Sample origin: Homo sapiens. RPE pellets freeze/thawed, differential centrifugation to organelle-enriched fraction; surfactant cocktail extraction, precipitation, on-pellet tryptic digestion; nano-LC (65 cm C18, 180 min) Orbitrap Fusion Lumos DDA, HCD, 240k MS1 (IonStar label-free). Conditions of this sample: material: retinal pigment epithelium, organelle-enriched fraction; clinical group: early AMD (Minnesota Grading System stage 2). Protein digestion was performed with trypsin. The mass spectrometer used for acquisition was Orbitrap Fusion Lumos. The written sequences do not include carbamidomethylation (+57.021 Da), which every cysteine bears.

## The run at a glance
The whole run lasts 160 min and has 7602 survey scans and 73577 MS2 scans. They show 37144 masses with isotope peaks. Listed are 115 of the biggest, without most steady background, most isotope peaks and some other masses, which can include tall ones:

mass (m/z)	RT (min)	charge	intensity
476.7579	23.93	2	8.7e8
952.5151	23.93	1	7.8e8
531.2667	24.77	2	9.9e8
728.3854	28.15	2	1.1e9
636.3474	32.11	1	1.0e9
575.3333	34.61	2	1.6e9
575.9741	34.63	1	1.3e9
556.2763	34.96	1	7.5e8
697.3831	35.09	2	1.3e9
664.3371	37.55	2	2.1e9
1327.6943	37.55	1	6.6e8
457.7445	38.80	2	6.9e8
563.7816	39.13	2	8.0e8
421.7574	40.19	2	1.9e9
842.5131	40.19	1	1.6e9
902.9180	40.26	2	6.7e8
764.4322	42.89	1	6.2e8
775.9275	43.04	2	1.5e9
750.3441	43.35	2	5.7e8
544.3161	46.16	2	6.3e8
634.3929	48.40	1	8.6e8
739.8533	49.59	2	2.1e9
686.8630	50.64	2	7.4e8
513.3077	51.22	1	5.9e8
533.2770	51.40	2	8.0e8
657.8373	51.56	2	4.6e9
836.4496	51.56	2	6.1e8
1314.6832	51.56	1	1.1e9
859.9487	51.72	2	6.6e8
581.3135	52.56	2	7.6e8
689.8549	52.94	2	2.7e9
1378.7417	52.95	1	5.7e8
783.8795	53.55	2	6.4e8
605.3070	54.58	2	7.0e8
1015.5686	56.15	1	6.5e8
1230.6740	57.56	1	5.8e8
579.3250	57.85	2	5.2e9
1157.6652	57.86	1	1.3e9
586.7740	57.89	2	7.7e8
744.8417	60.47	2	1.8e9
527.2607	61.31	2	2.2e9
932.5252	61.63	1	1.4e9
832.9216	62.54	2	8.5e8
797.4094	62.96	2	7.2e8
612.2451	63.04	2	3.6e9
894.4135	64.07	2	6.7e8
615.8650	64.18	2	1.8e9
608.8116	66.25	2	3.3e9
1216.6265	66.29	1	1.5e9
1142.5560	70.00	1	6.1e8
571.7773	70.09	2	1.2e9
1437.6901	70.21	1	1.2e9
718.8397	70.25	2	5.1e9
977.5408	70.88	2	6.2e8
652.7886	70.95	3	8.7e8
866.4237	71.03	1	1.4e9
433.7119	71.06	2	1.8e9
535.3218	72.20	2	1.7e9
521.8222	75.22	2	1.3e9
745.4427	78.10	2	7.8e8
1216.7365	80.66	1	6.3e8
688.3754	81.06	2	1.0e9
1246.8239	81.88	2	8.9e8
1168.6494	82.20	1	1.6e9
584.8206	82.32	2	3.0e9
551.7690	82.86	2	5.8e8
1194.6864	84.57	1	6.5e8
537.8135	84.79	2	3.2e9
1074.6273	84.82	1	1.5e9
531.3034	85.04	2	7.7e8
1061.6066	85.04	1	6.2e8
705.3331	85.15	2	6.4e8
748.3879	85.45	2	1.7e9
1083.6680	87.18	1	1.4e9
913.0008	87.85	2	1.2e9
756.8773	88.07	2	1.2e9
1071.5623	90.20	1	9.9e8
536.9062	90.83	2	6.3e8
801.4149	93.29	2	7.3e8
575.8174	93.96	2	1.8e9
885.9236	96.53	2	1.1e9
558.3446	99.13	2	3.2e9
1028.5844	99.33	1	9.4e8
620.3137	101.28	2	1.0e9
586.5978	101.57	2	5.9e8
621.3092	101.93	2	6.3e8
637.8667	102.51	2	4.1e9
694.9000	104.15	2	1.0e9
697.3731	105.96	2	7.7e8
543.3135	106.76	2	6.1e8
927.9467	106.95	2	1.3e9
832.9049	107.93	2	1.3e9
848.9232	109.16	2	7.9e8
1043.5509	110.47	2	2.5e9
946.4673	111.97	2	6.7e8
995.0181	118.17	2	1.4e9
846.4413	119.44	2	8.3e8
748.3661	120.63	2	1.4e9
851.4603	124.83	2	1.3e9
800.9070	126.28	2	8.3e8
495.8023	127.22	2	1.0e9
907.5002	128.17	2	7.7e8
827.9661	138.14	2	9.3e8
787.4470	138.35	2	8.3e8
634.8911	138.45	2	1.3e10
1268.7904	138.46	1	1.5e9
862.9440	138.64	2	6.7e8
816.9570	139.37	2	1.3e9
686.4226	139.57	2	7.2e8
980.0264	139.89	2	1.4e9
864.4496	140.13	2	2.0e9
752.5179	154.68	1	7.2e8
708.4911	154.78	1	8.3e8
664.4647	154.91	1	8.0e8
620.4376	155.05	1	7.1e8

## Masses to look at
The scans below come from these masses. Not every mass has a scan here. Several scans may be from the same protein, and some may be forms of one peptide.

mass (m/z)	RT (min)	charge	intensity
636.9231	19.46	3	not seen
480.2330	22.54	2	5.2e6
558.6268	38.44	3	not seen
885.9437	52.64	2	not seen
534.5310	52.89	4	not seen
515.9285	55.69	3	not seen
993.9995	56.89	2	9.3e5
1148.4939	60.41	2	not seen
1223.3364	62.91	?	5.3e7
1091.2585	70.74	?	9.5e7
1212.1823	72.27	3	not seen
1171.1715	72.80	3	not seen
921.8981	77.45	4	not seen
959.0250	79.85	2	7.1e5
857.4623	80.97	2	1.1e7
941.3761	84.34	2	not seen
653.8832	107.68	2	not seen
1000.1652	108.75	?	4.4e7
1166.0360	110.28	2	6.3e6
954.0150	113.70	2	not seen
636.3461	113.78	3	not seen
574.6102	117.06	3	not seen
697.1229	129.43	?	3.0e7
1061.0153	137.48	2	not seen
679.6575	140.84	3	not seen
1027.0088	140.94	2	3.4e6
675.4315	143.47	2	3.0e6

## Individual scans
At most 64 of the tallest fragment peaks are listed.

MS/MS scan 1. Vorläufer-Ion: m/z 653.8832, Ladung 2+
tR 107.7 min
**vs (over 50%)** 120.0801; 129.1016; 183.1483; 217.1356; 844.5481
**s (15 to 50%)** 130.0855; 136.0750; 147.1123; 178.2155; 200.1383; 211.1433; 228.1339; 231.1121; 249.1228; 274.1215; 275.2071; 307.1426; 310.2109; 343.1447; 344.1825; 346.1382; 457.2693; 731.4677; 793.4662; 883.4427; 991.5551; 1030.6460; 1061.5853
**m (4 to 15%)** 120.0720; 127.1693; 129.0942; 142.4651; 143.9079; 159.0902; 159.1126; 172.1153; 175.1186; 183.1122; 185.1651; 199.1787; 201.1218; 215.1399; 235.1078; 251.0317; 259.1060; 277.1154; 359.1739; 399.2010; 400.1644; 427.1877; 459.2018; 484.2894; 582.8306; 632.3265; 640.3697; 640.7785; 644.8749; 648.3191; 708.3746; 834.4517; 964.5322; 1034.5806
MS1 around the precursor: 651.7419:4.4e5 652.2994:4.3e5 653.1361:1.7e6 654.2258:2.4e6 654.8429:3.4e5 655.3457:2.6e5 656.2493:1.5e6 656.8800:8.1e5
Annotation: 147.1123 (y1 +K); 275.2071 (y2 +K); 731.4677 (y6); 844.5481 (y7 +L); 1030.6460 (y9 +SV); 277.1154 (b2 +EF); 129.1016 (y1-H2O); 130.0855 (y1-NH3); 259.1060 (b2-H2O); 346.1382 (b3-H2O); 249.1228 (a2); 644.8749 (prec-H2O^2+); 344.1825 (internal LTE); 120.0801 (imm. F)
Sequences that fit:
1. EFSVLTELLKK (99%)

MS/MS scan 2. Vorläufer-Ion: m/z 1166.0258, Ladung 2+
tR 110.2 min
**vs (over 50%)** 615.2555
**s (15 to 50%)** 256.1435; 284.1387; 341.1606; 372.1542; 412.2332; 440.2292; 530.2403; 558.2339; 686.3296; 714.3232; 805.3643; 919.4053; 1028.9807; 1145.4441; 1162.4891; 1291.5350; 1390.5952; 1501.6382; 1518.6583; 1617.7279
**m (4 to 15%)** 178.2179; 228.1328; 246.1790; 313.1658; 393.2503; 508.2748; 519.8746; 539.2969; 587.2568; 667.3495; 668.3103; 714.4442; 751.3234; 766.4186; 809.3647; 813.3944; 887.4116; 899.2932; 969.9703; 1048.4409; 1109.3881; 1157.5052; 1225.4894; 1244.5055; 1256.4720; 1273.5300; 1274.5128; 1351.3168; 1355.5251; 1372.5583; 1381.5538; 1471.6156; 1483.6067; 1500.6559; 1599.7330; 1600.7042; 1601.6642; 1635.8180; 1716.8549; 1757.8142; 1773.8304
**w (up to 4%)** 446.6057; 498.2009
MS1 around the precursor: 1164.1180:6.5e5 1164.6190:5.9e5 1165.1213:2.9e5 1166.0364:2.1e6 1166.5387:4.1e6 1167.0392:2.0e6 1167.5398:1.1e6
Annotation: 246.1790 (y2 +VK); 393.2503 (y3 +F); 508.2748 (y4 +D); 668.3103 (y5 +C); 805.3643 (y6 +H); 919.4053 (y7 +N); 1048.4409 (y8 +E); 1162.4891 (y9 +N); 1291.5350 (y10 +E); 1390.5952 (y11 +V); 1518.6583 (y12 +Q); 1617.7279 (y13 +V); 809.3647 (y13^2+); 1773.8304 (y15 +GV); 887.4116 (y15^2+); 1028.9807 (y17^2+ +PW); 372.1542 (b3 +(pyro)-QYP); 558.2339 (b4 +W); 615.2555 (b5 +G); 714.3232 (b6 +V); 813.3944 (b7 +V); 1273.5300 (y10-H2O); 1274.5128 (y10-NH3); 1500.6559 (y12-H2O); 1501.6382 (y12-NH3); 751.3234 (y12-NH3^2+); 1599.7330 (y13-H2O); 1600.7042 (y13-NH3); 530.2403 (a4); 587.2568 (a5); 686.3296 (a6); 1157.5052 (prec-NH3^2+); 228.1328 (internal VQ); 256.1435 (internal PW-CO); 284.1387 (internal PW); 341.1606 (internal PWG); 440.2292 (internal PWGV); 539.2969 (internal PWGVV); 667.3495 (internal PWGVVQ)
Sequences that fit:
1. (pyro)-QYPWGVVQVENENHCDFVK (99%)

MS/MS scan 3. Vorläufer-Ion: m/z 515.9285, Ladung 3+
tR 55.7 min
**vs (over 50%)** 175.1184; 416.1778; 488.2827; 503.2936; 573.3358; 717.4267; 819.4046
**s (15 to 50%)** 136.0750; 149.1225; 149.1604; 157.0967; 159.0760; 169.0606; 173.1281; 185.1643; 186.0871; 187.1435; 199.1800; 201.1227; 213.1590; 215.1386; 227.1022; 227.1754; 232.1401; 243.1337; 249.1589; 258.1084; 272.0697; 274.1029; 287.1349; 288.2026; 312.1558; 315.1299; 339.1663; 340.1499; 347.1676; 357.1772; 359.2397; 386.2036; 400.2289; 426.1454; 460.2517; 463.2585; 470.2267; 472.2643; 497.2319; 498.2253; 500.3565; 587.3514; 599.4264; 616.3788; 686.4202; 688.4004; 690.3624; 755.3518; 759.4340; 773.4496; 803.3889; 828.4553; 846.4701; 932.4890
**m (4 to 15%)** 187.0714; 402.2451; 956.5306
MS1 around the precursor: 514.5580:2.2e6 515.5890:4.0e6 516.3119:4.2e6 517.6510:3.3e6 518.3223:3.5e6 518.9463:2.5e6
Annotation: 175.1184 (y1 +R); 288.2026 (y2 +L); 402.2451 (y3 +N); 503.2936 (y4 +T); 616.3788 (y5 +L); 717.4267 (y6 +T); 846.4701 (y7 +E); 472.2643 (y8^2+ +P); 243.1337 (b2 +LE); 828.4553 (y7-H2O); 463.2585 (y8-H2O^2+); 312.1558 (b3-H2O); 498.2253 (b5-H2O); 215.1386 (a2); 274.1029 (internal SEG)
Sequences that fit:
1. LESEGSPETLTNLR (99%)
Probably mixed in: EGASILLDGR (2+), giving 187.0714 (b2); 232.1401 (y2); 258.1084 (b3); 347.1676 (y3); 460.2517 (y4); 573.3358 (y5); 686.4202 (y6); 773.4496 (y7)

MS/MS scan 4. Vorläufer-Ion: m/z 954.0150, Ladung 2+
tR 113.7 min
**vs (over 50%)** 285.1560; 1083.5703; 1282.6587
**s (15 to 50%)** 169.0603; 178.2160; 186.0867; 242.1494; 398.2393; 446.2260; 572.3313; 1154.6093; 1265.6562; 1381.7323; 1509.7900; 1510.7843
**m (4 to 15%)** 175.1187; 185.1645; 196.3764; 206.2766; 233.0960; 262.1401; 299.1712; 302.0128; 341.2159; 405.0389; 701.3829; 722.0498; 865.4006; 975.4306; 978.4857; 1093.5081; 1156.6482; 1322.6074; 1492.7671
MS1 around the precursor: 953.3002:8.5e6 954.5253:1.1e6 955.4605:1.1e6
Annotation: 175.1187 (y1 +R); 572.3313 (y4 +HFI); 1083.5703 (y8); 1154.6093 (y9 +A); 1282.6587 (y10 +Q); 1381.7323 (y11 +V); 1509.7900 (y12 +Q); 186.0867 (b2 +GQ); 285.1560 (b3 +V); 398.2393 (b4 +L); 1265.6562 (y10-NH3); 1492.7671 (y12-NH3); 169.0603 (b2-NH3); 242.1494 (internal LQ); 299.1712 (internal VQA); 341.2159 (internal QVL); 1510.7843 (y12 isotope)
Sequences that fit:
1. GQVLQVQAPWVEHFIR (99%)

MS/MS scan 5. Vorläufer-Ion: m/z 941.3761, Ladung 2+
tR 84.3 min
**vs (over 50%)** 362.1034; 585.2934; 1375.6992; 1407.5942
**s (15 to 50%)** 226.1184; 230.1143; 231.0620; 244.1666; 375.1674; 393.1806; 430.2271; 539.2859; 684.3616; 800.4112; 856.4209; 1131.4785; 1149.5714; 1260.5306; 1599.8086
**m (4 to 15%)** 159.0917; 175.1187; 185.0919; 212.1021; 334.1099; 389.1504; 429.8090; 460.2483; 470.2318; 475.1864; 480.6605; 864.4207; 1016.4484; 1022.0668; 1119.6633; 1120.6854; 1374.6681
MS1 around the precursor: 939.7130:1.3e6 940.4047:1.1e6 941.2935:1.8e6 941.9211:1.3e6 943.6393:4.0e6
Annotation: 244.1666 (y2 +PK); 585.2934 (y5 +PS(fo)E); 684.3616 (y6 +V); 856.4209 (y8 +GD); 1016.4484 (y9 +C); 1131.4785 (y10 +D); 1260.5306 (y11 +E); 1407.5942 (y12 +F); 231.0620 (b2 +DD); 362.1034 (b3 +M); 475.1864 (b4 +I); 470.2318 (y4-H2O); 334.1099 (a3)
Sequences that fit:
1. DDMIFEDCGDVPS(fo)EPK (80%)

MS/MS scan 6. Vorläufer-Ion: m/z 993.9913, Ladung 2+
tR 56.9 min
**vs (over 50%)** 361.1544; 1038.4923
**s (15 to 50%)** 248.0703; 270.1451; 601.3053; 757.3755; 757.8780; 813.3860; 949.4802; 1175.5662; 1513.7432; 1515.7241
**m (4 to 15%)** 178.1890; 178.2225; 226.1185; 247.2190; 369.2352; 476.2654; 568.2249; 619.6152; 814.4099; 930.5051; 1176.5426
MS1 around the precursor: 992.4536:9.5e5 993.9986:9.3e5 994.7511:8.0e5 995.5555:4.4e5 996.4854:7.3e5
Annotation: 601.3053 (y6); 813.3860 (y8 +PD); 1038.4923 (y10 +PQ); 1175.5662 (y11 +H); 1513.7432 (y14 +PQL); 757.3755 (y14^2+); 248.0703 (b2 +SC); 361.1544 (b3 +L); 949.4802 (b8); 814.4099 (b15^2+); 226.1185 (internal PQ); 476.2654 (internal PQLH); 757.8780 (y14^2+ isotope)
Sequences that fit:
1. SCLLPQLHPQPDSGPQGR (90%)

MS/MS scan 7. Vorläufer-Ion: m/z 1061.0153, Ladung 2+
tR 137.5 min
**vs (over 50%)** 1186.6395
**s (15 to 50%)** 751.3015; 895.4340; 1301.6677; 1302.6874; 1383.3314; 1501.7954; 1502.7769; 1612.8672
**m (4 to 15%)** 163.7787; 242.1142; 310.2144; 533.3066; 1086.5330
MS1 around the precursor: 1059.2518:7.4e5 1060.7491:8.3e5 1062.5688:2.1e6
Annotation: 533.3066 (y5); 1186.6395 (y11); 1301.6677 (y12 +D); 1501.7954 (y14 +SL)
Sequences that fit:
1. TATCWSLDPDLTNILASSR (60%)

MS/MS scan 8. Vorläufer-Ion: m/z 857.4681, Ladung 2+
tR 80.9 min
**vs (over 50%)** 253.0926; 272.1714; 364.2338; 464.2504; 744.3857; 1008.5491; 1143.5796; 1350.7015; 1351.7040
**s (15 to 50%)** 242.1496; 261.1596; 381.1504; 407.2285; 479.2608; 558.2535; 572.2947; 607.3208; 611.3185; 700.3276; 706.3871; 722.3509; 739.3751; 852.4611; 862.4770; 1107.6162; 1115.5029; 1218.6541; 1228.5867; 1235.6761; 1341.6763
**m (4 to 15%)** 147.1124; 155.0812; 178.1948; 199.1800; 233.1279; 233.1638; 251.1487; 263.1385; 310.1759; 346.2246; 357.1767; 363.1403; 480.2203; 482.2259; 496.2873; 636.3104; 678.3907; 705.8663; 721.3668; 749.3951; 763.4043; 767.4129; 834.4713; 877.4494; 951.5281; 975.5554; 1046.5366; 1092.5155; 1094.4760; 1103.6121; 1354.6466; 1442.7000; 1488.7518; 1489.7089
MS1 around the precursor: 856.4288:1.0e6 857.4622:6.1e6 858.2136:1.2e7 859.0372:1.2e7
Annotation: 147.1124 (y1 +K); 310.1759 (y2 +Y); 407.2285 (y3 +P); 464.2504 (y4 +G); 611.3185 (y5 +F); 739.3751 (y6 +Q); 852.4611 (y7 +I); 951.5281 (y8 +V); 1008.5491 (y9 +G); 1107.6162 (y10 +V); 1235.6761 (y11 +Q); 1350.7015 (y12 +D); 744.3857 (y13^2+ +H); 364.2338 (b3 +LLH); 479.2608 (b4 +D); 607.3208 (b5 +Q); 706.3871 (b6 +V); 763.4043 (b7 +G); 862.4770 (b8 +V); 975.5554 (b9 +I); 1103.6121 (b10 +Q); 722.3509 (y6-NH3); 1218.6541 (y11-NH3); 346.2246 (b3-H2O); 199.1800 (a2); 678.3907 (a6); 155.0812 (internal GP); 242.1496 (internal IQ); 251.1487 (internal LH); 253.0926 (internal HD); 381.1504 (internal HDQ); 480.2203 (internal HDQV); 1351.7040 (y12 isotope)
Sequences that fit:
1. LLHDQVGVIQFGPYK (99%)

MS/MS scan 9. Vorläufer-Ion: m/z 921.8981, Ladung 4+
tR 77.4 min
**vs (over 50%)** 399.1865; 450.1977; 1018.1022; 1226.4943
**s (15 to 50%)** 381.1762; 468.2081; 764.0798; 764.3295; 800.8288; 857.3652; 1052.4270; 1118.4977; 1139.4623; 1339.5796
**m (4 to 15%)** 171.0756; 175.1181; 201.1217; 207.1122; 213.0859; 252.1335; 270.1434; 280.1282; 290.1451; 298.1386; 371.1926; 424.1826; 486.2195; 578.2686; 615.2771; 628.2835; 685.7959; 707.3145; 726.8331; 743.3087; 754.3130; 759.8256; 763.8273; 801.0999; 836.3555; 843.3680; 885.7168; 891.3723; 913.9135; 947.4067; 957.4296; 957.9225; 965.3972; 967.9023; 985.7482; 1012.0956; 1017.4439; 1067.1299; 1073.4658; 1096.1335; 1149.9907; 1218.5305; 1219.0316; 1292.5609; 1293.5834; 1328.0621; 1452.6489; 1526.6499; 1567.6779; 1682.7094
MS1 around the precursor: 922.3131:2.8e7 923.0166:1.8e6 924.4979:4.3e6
Annotation: 175.1181 (y1 +R); 290.1451 (y2 +D); 578.2686 (y4 +CK); 707.3145 (y5 +E); 836.3555 (y6 +E); 965.3972 (y7 +E); 1052.4270 (y8 +S); 1139.4623 (y9 +S); 1226.4943 (y10 +S); 1339.5796 (y11 +L); 1452.6489 (y12 +L); 726.8331 (y12^2+); 1567.6779 (y13 +D); 1682.7094 (y14 +D); 967.9023 (y16^2+ +HD); 1017.4439 (y17^2+ +V); 1149.9907 (y19^2+ +HQ); 1218.5305 (y20^2+ +H); 947.4067 (y24^3+); 985.7482 (y25^3+ +D); 1526.6499 (y26^2+ +P); 1018.1022 (y26^3+); 1067.1299 (y27^3+ +F); 1096.1335 (y28^3+ +S); 298.1386 (b3 +(pyro)-QSV); 399.1865 (b4 +T); 486.2195 (b5 +S); 280.1282 (b3-H2O); 381.1762 (b4-H2O); 468.2081 (b5-H2O); 615.2771 (b6-H2O); 171.0756 (a2); 270.1434 (a3); 371.1926 (a4); 201.1217 (internal VT); 213.0859 (internal PD); 1219.0316 (y20^2+ isotope)
Sequences that fit:
1. (pyro)-QSVTSFPDADAFHHQVHDDDLLSSSEEECKDR (99%)

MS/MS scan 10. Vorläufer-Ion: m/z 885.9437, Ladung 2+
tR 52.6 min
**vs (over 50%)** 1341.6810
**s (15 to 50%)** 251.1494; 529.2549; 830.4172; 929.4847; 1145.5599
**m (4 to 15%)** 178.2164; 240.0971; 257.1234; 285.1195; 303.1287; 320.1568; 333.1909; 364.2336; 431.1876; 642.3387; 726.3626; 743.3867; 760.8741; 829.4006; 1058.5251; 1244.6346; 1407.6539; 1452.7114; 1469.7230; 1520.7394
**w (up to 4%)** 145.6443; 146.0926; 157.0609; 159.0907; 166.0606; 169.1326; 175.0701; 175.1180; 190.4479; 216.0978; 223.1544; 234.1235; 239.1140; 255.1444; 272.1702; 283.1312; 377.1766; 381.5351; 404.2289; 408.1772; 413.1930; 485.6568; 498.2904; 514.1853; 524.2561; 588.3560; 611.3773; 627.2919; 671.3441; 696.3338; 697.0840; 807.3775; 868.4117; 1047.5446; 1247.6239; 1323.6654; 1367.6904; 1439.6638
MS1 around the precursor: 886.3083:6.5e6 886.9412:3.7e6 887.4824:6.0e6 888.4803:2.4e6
Annotation: 333.1909 (y2 +WK); 404.2289 (y3 +A); 1047.5446 (y9); 1247.6239 (y11 +AE); 1407.6539 (y12 +C); 1520.7394 (y13 +L); 760.8741 (y13^2+); 829.4006 (y14^2+ +H); 251.1494 (b2 +LH); 364.2336 (b3 +L); 807.3775 (b7-H2O); 223.1544 (a2); 159.0907 (imm. W)
Sequences that fit:
1. LHLCAETKDDALAWK (99%)
Probably mixed in: SSQQPVSEVSTIPCPR (2+), giving 175.0701 (b2); 175.1180 (y1); 272.1702 (y2); 303.1287 (b3); 431.1876 (b4); 529.2549 (y4); 642.3387 (y5); 743.3867 (y6); 830.4172 (y7); 929.4847 (y8); 1058.5251 (y9); 1145.5599 (y10); 1244.6346 (y11); 1341.6810 (y12)

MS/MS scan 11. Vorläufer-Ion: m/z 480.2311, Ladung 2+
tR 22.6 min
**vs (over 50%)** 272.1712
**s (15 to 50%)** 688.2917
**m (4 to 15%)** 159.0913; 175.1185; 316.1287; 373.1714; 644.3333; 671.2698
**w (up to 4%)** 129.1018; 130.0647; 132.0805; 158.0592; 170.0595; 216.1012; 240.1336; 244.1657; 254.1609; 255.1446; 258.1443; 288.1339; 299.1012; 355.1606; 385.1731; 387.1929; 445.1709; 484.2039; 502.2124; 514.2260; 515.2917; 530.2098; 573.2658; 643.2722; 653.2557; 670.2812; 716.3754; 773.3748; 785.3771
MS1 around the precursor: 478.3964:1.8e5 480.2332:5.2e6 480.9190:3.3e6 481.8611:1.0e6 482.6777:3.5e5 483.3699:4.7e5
Annotation: 175.1185 (y1 +R); 272.1712 (y2 +P); 515.2917 (y4 +KD); 644.3333 (y5 +E); 773.3748 (y6 +E); 316.1287 (b2 +WE); 445.1709 (b3 +E); 573.2658 (b4 +K); 688.2917 (b5 +D); 254.1609 (y2-H2O); 255.1446 (y2-NH3); 670.2812 (b5-H2O); 671.2698 (b5-NH3); 288.1339 (a2); 240.1336 (internal EK-H2O); 258.1443 (internal EK); 355.1606 (internal EKD-H2O); 373.1714 (internal EKD); 502.2124 (internal EEKD); 159.0913 (imm. W)
Sequences that fit:
1. WEEKDPR (99%)

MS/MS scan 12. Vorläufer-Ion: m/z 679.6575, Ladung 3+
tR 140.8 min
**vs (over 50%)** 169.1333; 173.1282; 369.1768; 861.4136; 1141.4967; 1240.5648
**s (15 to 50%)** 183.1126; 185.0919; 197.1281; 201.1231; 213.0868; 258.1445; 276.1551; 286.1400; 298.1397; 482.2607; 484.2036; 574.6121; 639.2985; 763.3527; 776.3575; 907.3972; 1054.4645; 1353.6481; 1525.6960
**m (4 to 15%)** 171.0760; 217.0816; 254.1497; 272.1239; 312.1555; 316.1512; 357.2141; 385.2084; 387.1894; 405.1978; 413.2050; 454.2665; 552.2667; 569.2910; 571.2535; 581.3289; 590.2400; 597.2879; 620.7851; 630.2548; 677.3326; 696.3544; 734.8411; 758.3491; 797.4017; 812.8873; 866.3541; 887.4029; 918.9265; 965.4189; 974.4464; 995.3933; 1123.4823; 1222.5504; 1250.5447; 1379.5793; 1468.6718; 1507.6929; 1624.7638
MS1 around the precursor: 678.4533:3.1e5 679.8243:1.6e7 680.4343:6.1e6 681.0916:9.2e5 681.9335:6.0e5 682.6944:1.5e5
Annotation: 276.1551 (y2 +EK); 405.1978 (y3 +E); 552.2667 (y4 +F); 639.2985 (y5 +S); 776.3575 (y6 +H); 907.3972 (y7 +M); 1054.4645 (y8 +F); 1141.4967 (y9 +S); 571.2535 (y9^2+); 1240.5648 (y10 +V); 620.7851 (y10^2+); 1353.6481 (y11 +I); 677.3326 (y11^2+); 1468.6718 (y12 +D); 734.8411 (y12^2+); 1525.6960 (y13 +G); 763.3527 (y13^2+); 1624.7638 (y14 +V); 812.8873 (y14^2+); 861.4136 (y15^2+ +P); 574.6121 (y15^3+); 918.9265 (y16^2+ +D); 201.1231 (b2 +VT); 316.1512 (b3 +D); 413.2050 (b4 +P); 569.2910 (b6 +VG); 797.4017 (b8 +DI); 258.1445 (y2-H2O); 387.1894 (y3-H2O); 758.3491 (y6-H2O); 1123.4823 (y9-H2O); 1222.5504 (y10-H2O); 1507.6929 (y13-H2O); 183.1126 (b2-H2O); 298.1397 (b3-H2O); 173.1282 (a2); 385.2084 (a4); 169.1333 (internal PV-CO); 185.0919 (internal DP-CO); 197.1281 (internal PV); 213.0868 (internal DP); 217.0816 (internal TD); 254.1497 (internal PVG); 272.1239 (internal VGD); 286.1400 (internal GDI); 312.1555 (internal DPV); 369.1768 (internal DPVG); 482.2607 (internal PVGDI); 581.3289 (internal PVGDIV)
Sequences that fit:
1. VTDPVGDIVSFMHSFEEK (99%)

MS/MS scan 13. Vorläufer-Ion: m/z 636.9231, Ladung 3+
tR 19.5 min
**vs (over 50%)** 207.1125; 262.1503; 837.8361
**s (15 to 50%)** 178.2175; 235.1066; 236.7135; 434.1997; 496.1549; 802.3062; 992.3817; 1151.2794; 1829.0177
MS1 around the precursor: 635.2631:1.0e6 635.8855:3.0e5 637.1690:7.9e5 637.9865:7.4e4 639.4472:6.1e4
Annotation: 262.1503 (y2 +SR); 434.1997 (y4 +GD); 992.3817 (y9); 802.3062 (y15^2+); 837.8361 (y16^2+ +A); 235.1066 (b2 +YA); 207.1125 (a2)
Sequences that fit:
1. YAASNTGDHADEQDGDSR (90%)

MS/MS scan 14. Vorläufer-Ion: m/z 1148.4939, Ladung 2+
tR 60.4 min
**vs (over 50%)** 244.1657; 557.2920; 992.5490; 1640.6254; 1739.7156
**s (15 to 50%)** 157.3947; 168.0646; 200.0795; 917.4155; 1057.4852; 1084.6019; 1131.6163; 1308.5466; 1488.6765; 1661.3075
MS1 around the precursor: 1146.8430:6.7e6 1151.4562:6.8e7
Annotation: 244.1657 (y2 +PK); 557.2920 (y5 +PSE); 917.4155 (b8); 1308.5466 (b11 +FED); 1640.6254 (b14 +CGD); 1739.7156 (b15 +V)
Sequences that fit:
1. SAQRDDMIFEDCGDVPSEPK (90%)

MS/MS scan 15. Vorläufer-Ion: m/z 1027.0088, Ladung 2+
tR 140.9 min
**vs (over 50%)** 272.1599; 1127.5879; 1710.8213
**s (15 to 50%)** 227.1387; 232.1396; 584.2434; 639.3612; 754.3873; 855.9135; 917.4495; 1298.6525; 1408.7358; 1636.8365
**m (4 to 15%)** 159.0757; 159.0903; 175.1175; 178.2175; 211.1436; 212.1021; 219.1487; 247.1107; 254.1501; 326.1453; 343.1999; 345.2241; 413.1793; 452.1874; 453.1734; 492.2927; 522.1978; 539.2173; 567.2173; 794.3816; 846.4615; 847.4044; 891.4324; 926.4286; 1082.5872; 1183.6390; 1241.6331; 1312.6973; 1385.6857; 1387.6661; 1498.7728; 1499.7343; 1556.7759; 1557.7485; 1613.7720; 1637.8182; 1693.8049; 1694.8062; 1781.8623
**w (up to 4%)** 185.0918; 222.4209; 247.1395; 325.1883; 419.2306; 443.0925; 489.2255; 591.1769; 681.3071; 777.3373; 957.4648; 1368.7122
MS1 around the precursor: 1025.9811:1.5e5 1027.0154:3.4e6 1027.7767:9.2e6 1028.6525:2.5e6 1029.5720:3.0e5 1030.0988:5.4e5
Annotation: 175.1175 (y1 +R); 232.1396 (y2 +G); 345.2241 (y3 +L); 492.2927 (y4 +F); 639.3612 (y5 +F); 754.3873 (y6 +D); 917.4495 (y7 +Y); 1127.5879 (y9 +PI); 1241.6331 (y10 +N); 1298.6525 (y11 +G); 1385.6857 (y12 +S); 1499.7343 (y13 +N); 1613.7720 (y15 +GG); 1710.8213 (y16 +P); 855.9135 (y16^2+); 1781.8623 (y17 +A); 891.4324 (y17^2+); 159.0757 (b2 +SA); 272.1599 (b3 +L); 343.1999 (b4 +A); 926.4286 (b11); 1693.8049 (y16-NH3); 847.4044 (y16-NH3^2+); 254.1501 (b3-H2O); 325.1883 (b4-H2O); 794.3816 (b10-H2O); 211.1436 (internal PI); 212.1021 (internal NP); 326.1453 (internal PGGN); 413.1793 (internal PGGNS); 1694.8062 (y16-NH3 isotope)
Sequences that fit:
1. SALAPGGNSGNPIYDFFLGR (99%)

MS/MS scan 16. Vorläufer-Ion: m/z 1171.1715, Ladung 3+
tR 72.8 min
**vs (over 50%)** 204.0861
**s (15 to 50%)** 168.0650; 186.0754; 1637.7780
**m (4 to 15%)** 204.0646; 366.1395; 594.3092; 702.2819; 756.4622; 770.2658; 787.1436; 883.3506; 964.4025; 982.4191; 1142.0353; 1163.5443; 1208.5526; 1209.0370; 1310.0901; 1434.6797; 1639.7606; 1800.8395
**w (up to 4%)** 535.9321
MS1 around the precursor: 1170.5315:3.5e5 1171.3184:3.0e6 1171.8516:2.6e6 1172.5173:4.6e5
Annotation: 594.3092 (y4); 770.2658 (b7); 883.3506 (b8 +I); 982.4191 (b9 +V); 964.4025 (b9-H2O); 168.0650 (oxonium HexNAc-2H2O); 186.0754 (oxonium HexNAc-H2O); 204.0861 (oxonium HexNAc); 366.1395 (oxonium HexHexNAc); 1208.5526 (Y0^2+); 1310.0901 (Y1^2+)
Sequences that fit:
1. MYSEGSDIVPQSN(HexNAc3Hex3)ETALHYFK (90%)

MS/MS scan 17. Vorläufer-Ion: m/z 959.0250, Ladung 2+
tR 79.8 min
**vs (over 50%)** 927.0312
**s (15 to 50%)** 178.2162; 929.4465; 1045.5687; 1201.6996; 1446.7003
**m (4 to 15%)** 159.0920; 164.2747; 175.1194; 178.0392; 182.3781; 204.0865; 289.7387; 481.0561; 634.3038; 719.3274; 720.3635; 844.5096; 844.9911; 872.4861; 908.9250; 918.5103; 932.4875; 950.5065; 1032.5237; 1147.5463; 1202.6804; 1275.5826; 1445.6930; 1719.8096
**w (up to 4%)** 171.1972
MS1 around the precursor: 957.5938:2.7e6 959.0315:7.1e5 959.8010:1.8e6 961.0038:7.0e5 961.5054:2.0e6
Annotation: nothing assigned
Sequences that fit: no confident match

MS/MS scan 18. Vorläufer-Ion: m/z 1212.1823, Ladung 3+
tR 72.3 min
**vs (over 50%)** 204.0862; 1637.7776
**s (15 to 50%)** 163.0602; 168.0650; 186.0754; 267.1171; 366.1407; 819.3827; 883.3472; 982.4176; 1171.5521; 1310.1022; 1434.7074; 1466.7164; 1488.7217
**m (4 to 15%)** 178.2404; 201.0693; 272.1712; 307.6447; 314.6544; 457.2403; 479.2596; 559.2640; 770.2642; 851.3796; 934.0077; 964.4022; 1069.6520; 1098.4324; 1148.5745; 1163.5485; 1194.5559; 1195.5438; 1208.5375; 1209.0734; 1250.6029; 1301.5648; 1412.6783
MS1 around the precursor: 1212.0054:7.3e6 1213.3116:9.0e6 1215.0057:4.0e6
Annotation: nothing assigned
Sequences that fit: no confident match

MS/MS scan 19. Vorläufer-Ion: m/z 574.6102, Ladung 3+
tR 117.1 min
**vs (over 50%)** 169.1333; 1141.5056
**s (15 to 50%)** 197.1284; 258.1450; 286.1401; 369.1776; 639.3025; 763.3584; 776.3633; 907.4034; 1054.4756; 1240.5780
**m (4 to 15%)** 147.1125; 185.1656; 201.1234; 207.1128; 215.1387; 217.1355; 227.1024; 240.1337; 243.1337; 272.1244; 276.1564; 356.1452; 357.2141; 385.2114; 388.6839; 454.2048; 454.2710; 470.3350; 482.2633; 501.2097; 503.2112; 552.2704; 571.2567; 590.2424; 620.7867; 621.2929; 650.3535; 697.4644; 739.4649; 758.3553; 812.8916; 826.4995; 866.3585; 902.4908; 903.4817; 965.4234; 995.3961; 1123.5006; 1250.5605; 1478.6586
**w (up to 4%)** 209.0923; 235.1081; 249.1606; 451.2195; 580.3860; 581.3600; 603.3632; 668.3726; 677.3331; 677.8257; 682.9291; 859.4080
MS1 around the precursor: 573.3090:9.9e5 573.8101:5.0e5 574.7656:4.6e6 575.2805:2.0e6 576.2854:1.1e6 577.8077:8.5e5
Relative to scan 12, this peptide measures about 315.14 Da lighter. Recurring here: scan 12's y8, y9, y9^2+, y10, y10^2+, y11^2+, y13^2+ and y14^2+. Moved by the same mass: scan 12's b8 to 482.2633 (b5 here).
Annotation: 147.1125 (y1 +K); 276.1564 (y2 +E); 552.2704 (y4 +FE); 639.3025 (y5 +S); 776.3633 (y6 +H); 388.6839 (y6^2+); 907.4034 (y7 +M); 454.2048 (y7^2+); 1054.4756 (y8 +F); 1141.5056 (y9 +S); 571.2567 (y9^2+); 1240.5780 (y10 +V); 620.7867 (y10^2+); 677.3331 (y11^2+ +I); 763.3584 (y13^2+ +GD); 812.8916 (y14^2+ +V); 197.1284 (b2 +PV); 369.1776 (b4 +GD); 482.2633 (b5 +I); 668.3726 (b7 +VS); 258.1450 (y2-H2O); 621.2929 (y5-H2O); 758.3553 (y6-H2O); 1123.5006 (y9-H2O); 650.3535 (b7-H2O); 169.1333 (a2); 454.2710 (a5); 207.1128 (internal SF-CO); 235.1081 (internal SF); 272.1244 (internal VGD); 286.1401 (internal GDI); 385.2114 (internal VGDI); 501.2097 (internal HSFE); 503.2112 (internal SFMH)
Sequences that fit:
1. PVGDIVSFMHSFEEK (99%)

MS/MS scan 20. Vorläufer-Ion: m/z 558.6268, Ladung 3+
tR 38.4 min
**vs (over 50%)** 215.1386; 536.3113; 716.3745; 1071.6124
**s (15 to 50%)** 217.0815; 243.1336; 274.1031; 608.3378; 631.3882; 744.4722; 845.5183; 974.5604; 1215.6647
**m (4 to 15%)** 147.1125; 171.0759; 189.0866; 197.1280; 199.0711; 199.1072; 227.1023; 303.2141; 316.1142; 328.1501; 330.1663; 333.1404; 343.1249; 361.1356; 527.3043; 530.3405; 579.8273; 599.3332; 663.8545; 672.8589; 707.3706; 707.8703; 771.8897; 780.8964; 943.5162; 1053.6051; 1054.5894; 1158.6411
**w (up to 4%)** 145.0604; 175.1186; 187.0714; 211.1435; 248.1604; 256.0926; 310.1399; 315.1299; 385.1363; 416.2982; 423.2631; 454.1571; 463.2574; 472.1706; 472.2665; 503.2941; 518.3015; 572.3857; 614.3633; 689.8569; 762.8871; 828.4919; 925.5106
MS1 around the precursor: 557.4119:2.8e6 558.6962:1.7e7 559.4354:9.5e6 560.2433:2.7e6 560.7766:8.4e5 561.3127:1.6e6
Compared with scan 3, the neutral mass is about 128.09 Da heavier. Shared peaks include scan 3's b2. Moved by the same mass: scan 3's y1 to 303.2141 (y2 here), y2 to 416.2982 (y3 here), y3 to 530.3405 (y4 here), y4 to 631.3882 (y5 here), y5 to 744.4722 (y6 here).
Annotation: 147.1125 (y1 +K); 303.2141 (y2 +R); 416.2982 (y3 +L); 530.3405 (y4 +N); 631.3882 (y5 +T); 744.4722 (y6 +L); 845.5183 (y7 +T); 423.2631 (y7^2+); 974.5604 (y8 +E); 1071.6124 (y9 +P); 536.3113 (y9^2+); 1158.6411 (y10 +S); 579.8273 (y10^2+); 1215.6647 (y11 +G); 608.3378 (y11^2+); 672.8589 (y12^2+ +E); 716.3745 (y13^2+ +S); 780.8964 (y14^2+ +E); 243.1336 (b2 +LE); 330.1663 (b3 +S); 614.3633 (y5-NH3); 828.4919 (y7-NH3); 1053.6051 (y9-H2O); 1054.5894 (y9-NH3); 527.3043 (y9-H2O^2+); 599.3332 (y11-H2O^2+); 663.8545 (y12-H2O^2+); 707.3706 (y13-H2O^2+); 771.8897 (y14-H2O^2+); 215.1386 (a2); 145.0604 (internal GS); 187.0714 (internal EG); 189.0866 (internal ES-CO); 199.0711 (internal ES-H2O); 199.1072 (internal PE-CO); 217.0815 (internal ES); 227.1023 (internal PE); 256.0926 (internal SEG-H2O); 274.1031 (internal SEG); 310.1399 (internal PET-H2O); 328.1501 (internal PET); 361.1356 (internal SEGS); 707.8703 (y13-H2O^2+ isotope)
Sequences that fit:
1. LESEGSPETLTNLRK (99%)

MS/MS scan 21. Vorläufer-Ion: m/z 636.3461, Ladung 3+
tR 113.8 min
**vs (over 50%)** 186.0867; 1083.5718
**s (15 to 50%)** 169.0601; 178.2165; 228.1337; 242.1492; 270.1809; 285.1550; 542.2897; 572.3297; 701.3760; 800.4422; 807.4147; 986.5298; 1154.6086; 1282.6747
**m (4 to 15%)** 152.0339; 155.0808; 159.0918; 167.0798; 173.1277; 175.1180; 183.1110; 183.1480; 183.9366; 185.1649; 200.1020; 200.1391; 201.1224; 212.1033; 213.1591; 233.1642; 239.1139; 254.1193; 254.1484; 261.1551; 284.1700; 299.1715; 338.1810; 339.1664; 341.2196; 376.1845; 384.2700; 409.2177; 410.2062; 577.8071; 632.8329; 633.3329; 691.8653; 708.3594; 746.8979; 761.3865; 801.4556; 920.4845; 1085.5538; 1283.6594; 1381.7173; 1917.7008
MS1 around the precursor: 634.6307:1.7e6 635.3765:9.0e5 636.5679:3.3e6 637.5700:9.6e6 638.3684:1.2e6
Same neutral mass as scan 4, at another charge and at about the same time. Shared peaks include that scan's b2, b3, y1, y4, y8, y9 and y10.
Annotation: 175.1180 (y1 +R); 572.3297 (y4 +HFI); 701.3760 (y5 +E); 800.4422 (y6 +V); 986.5298 (y7 +W); 1083.5718 (y8 +P); 542.2897 (y8^2+); 1154.6086 (y9 +A); 577.8071 (y9^2+); 1282.6747 (y10 +Q); 186.0867 (b2 +GQ); 285.1550 (b3 +V); 632.8329 (y10-H2O^2+); 169.0601 (b2-NH3); 185.1649 (internal VL-CO); 200.1020 (internal QA); 200.1391 (internal QV-CO); 213.1591 (internal VL); 228.1337 (internal QV); 242.1492 (internal LQ); 299.1715 (internal VQA); 341.2196 (internal QVL); 159.0918 (imm. W)
Sequences that fit:
1. GQVLQVQAPWVEHFIR (99%)

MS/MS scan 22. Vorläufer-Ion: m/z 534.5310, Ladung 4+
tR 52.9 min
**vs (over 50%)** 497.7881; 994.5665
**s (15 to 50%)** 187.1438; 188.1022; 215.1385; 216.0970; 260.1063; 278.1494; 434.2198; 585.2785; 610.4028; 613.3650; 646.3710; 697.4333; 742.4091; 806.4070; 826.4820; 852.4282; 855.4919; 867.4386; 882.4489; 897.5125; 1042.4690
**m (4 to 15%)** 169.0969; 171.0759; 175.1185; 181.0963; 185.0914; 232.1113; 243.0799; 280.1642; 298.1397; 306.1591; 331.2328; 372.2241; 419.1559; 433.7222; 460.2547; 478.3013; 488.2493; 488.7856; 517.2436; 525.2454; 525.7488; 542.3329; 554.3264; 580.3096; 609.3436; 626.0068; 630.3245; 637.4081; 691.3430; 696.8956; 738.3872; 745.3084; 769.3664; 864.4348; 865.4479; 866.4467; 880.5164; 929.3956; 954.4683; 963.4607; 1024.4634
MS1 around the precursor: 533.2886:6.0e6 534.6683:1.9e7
Annotation: 610.4028 (y5); 697.4333 (y6 +S); 826.4820 (y7 +E); 897.5125 (y8 +A); 994.5665 (y9 +P); 497.7881 (y9^2+); 554.3264 (y10^2+ +L); 646.3710 (y12^2+ +PS); 696.8956 (y13^2+ +T); 626.0068 (y17^3+); 260.1063 (b2 +VC); 488.7856 (y9-H2O^2+); 232.1113 (a2); 298.1397 (internal PAE)
Sequences that fit:
1. VCFAQHTPSLPAESPRPLK (99%)

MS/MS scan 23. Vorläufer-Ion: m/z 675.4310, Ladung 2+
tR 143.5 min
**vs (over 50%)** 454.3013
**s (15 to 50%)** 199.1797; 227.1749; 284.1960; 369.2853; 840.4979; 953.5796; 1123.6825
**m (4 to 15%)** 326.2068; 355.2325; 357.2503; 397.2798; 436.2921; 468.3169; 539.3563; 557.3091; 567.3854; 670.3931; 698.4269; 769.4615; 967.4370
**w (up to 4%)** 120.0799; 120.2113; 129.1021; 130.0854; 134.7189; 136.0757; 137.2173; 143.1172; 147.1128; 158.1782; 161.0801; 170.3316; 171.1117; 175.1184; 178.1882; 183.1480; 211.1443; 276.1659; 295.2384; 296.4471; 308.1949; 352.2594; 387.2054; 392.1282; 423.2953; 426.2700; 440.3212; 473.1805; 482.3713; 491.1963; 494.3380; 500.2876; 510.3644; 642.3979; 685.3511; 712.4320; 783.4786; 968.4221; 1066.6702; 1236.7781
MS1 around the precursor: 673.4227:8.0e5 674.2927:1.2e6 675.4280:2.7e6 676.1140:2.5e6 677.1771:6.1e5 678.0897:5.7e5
Annotation: 147.1128 (y1 +K); 357.2503 (y3 +PL); 454.3013 (y4 +P); 567.3854 (y5 +L); 698.4269 (y6 +M); 769.4615 (y7 +A); 840.4979 (y8 +A); 953.5796 (y9 +L); 1066.6702 (y10 +L); 1123.6825 (y11 +G); 1236.7781 (y12 +L); 227.1749 (b2 +IL); 284.1960 (b3 +G); 397.2798 (b4 +L); 510.3644 (b5 +L); 783.4786 (b8 +AAM); 129.1021 (y1-H2O); 130.0854 (y1-NH3); 436.2921 (y4-H2O); 199.1797 (a2); 369.2853 (a4); 482.3713 (a5); 143.1172 (internal LG-CO); 171.1117 (internal LG); 183.1480 (internal LP-CO); 211.1443 (internal LP); 308.1949 (internal LPP); 355.2325 (internal GLLA); 387.2054 (internal LAAM)
Sequences that fit:
1. ILGLLAAMLPPLK (99%)

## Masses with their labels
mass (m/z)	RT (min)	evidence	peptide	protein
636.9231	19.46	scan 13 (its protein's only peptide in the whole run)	YAASNTGDHADEQDGDSR	NPRL3 (rests on one peptide)
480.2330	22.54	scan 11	WEEKDPR	NDUFA8
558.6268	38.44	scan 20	LESEGSPETLTNLRK	HACD3
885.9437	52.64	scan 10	LHLCAETKDDALAWK	PLEKHB1
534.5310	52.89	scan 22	VCFAQHTPSLPAESPRPLK	CLCN3
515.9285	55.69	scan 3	LESEGSPETLTNLR	HACD3
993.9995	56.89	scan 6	SCLLPQLHPQPDSGPQGR	RABGGTA
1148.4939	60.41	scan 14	SAQRDDMIFEDCGDVPSEPK	ATP1B1
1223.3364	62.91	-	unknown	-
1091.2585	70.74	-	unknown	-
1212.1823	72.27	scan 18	unknown	-
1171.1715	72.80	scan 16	MYSEGSDIVPQSN(HexNAc3Hex3)ETALHYFK	SEL1L
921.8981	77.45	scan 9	(pyro)-QSVTSFPDADAFHHQVHDDDLLSSSEEECKDR	EMD
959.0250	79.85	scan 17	unknown	-
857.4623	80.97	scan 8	LLHDQVGVIQFGPYK	COPA
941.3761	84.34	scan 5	DDMIFEDCGDVPS(fo)EPK (uncertain)	ATP1B1, if the peptide is right
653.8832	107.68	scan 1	EFSVLTELLKK	ZZEF1
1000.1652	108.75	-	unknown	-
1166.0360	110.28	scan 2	(pyro)-QYPWGVVQVENENHCDFVK	SEPTIN8 (or a close relative)
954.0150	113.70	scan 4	GQVLQVQAPWVEHFIR	DDO
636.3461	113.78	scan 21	GQVLQVQAPWVEHFIR	DDO
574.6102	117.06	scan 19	PVGDIVSFMHSFEEK	FAF2
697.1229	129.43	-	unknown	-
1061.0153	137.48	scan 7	TATCWSLDPDLTNILASSR (uncertain)	ACE, if the peptide is right
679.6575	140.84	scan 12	VTDPVGDIVSFMHSFEEK	FAF2
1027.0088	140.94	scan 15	SALAPGGNSGNPIYDFFLGR	TM7SF2
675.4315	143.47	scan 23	ILGLLAAMLPPLK	ZZEF1

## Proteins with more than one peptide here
- Scans 1 and 23: 2 peptides of Zinc finger ZZ-type and EF-hand domain-containing protein 1 (ZZEF1, O43149). These scans cover residues 1057-1067 and 2089-2101 of its 2961 residues.
- Scans 3 and 20: 2 peptides of Very-long-chain (3R)-3-hydroxyacyl-CoA dehydratase 3 (HACD3, Q9P035). These scans cover residues 133-147 of its 362 residues.
- Scans 12 and 19: 2 peptides of FAS-associated factor 2 (FAF2, Q96CS3). These scans cover residues 129-146 of its 445 residues.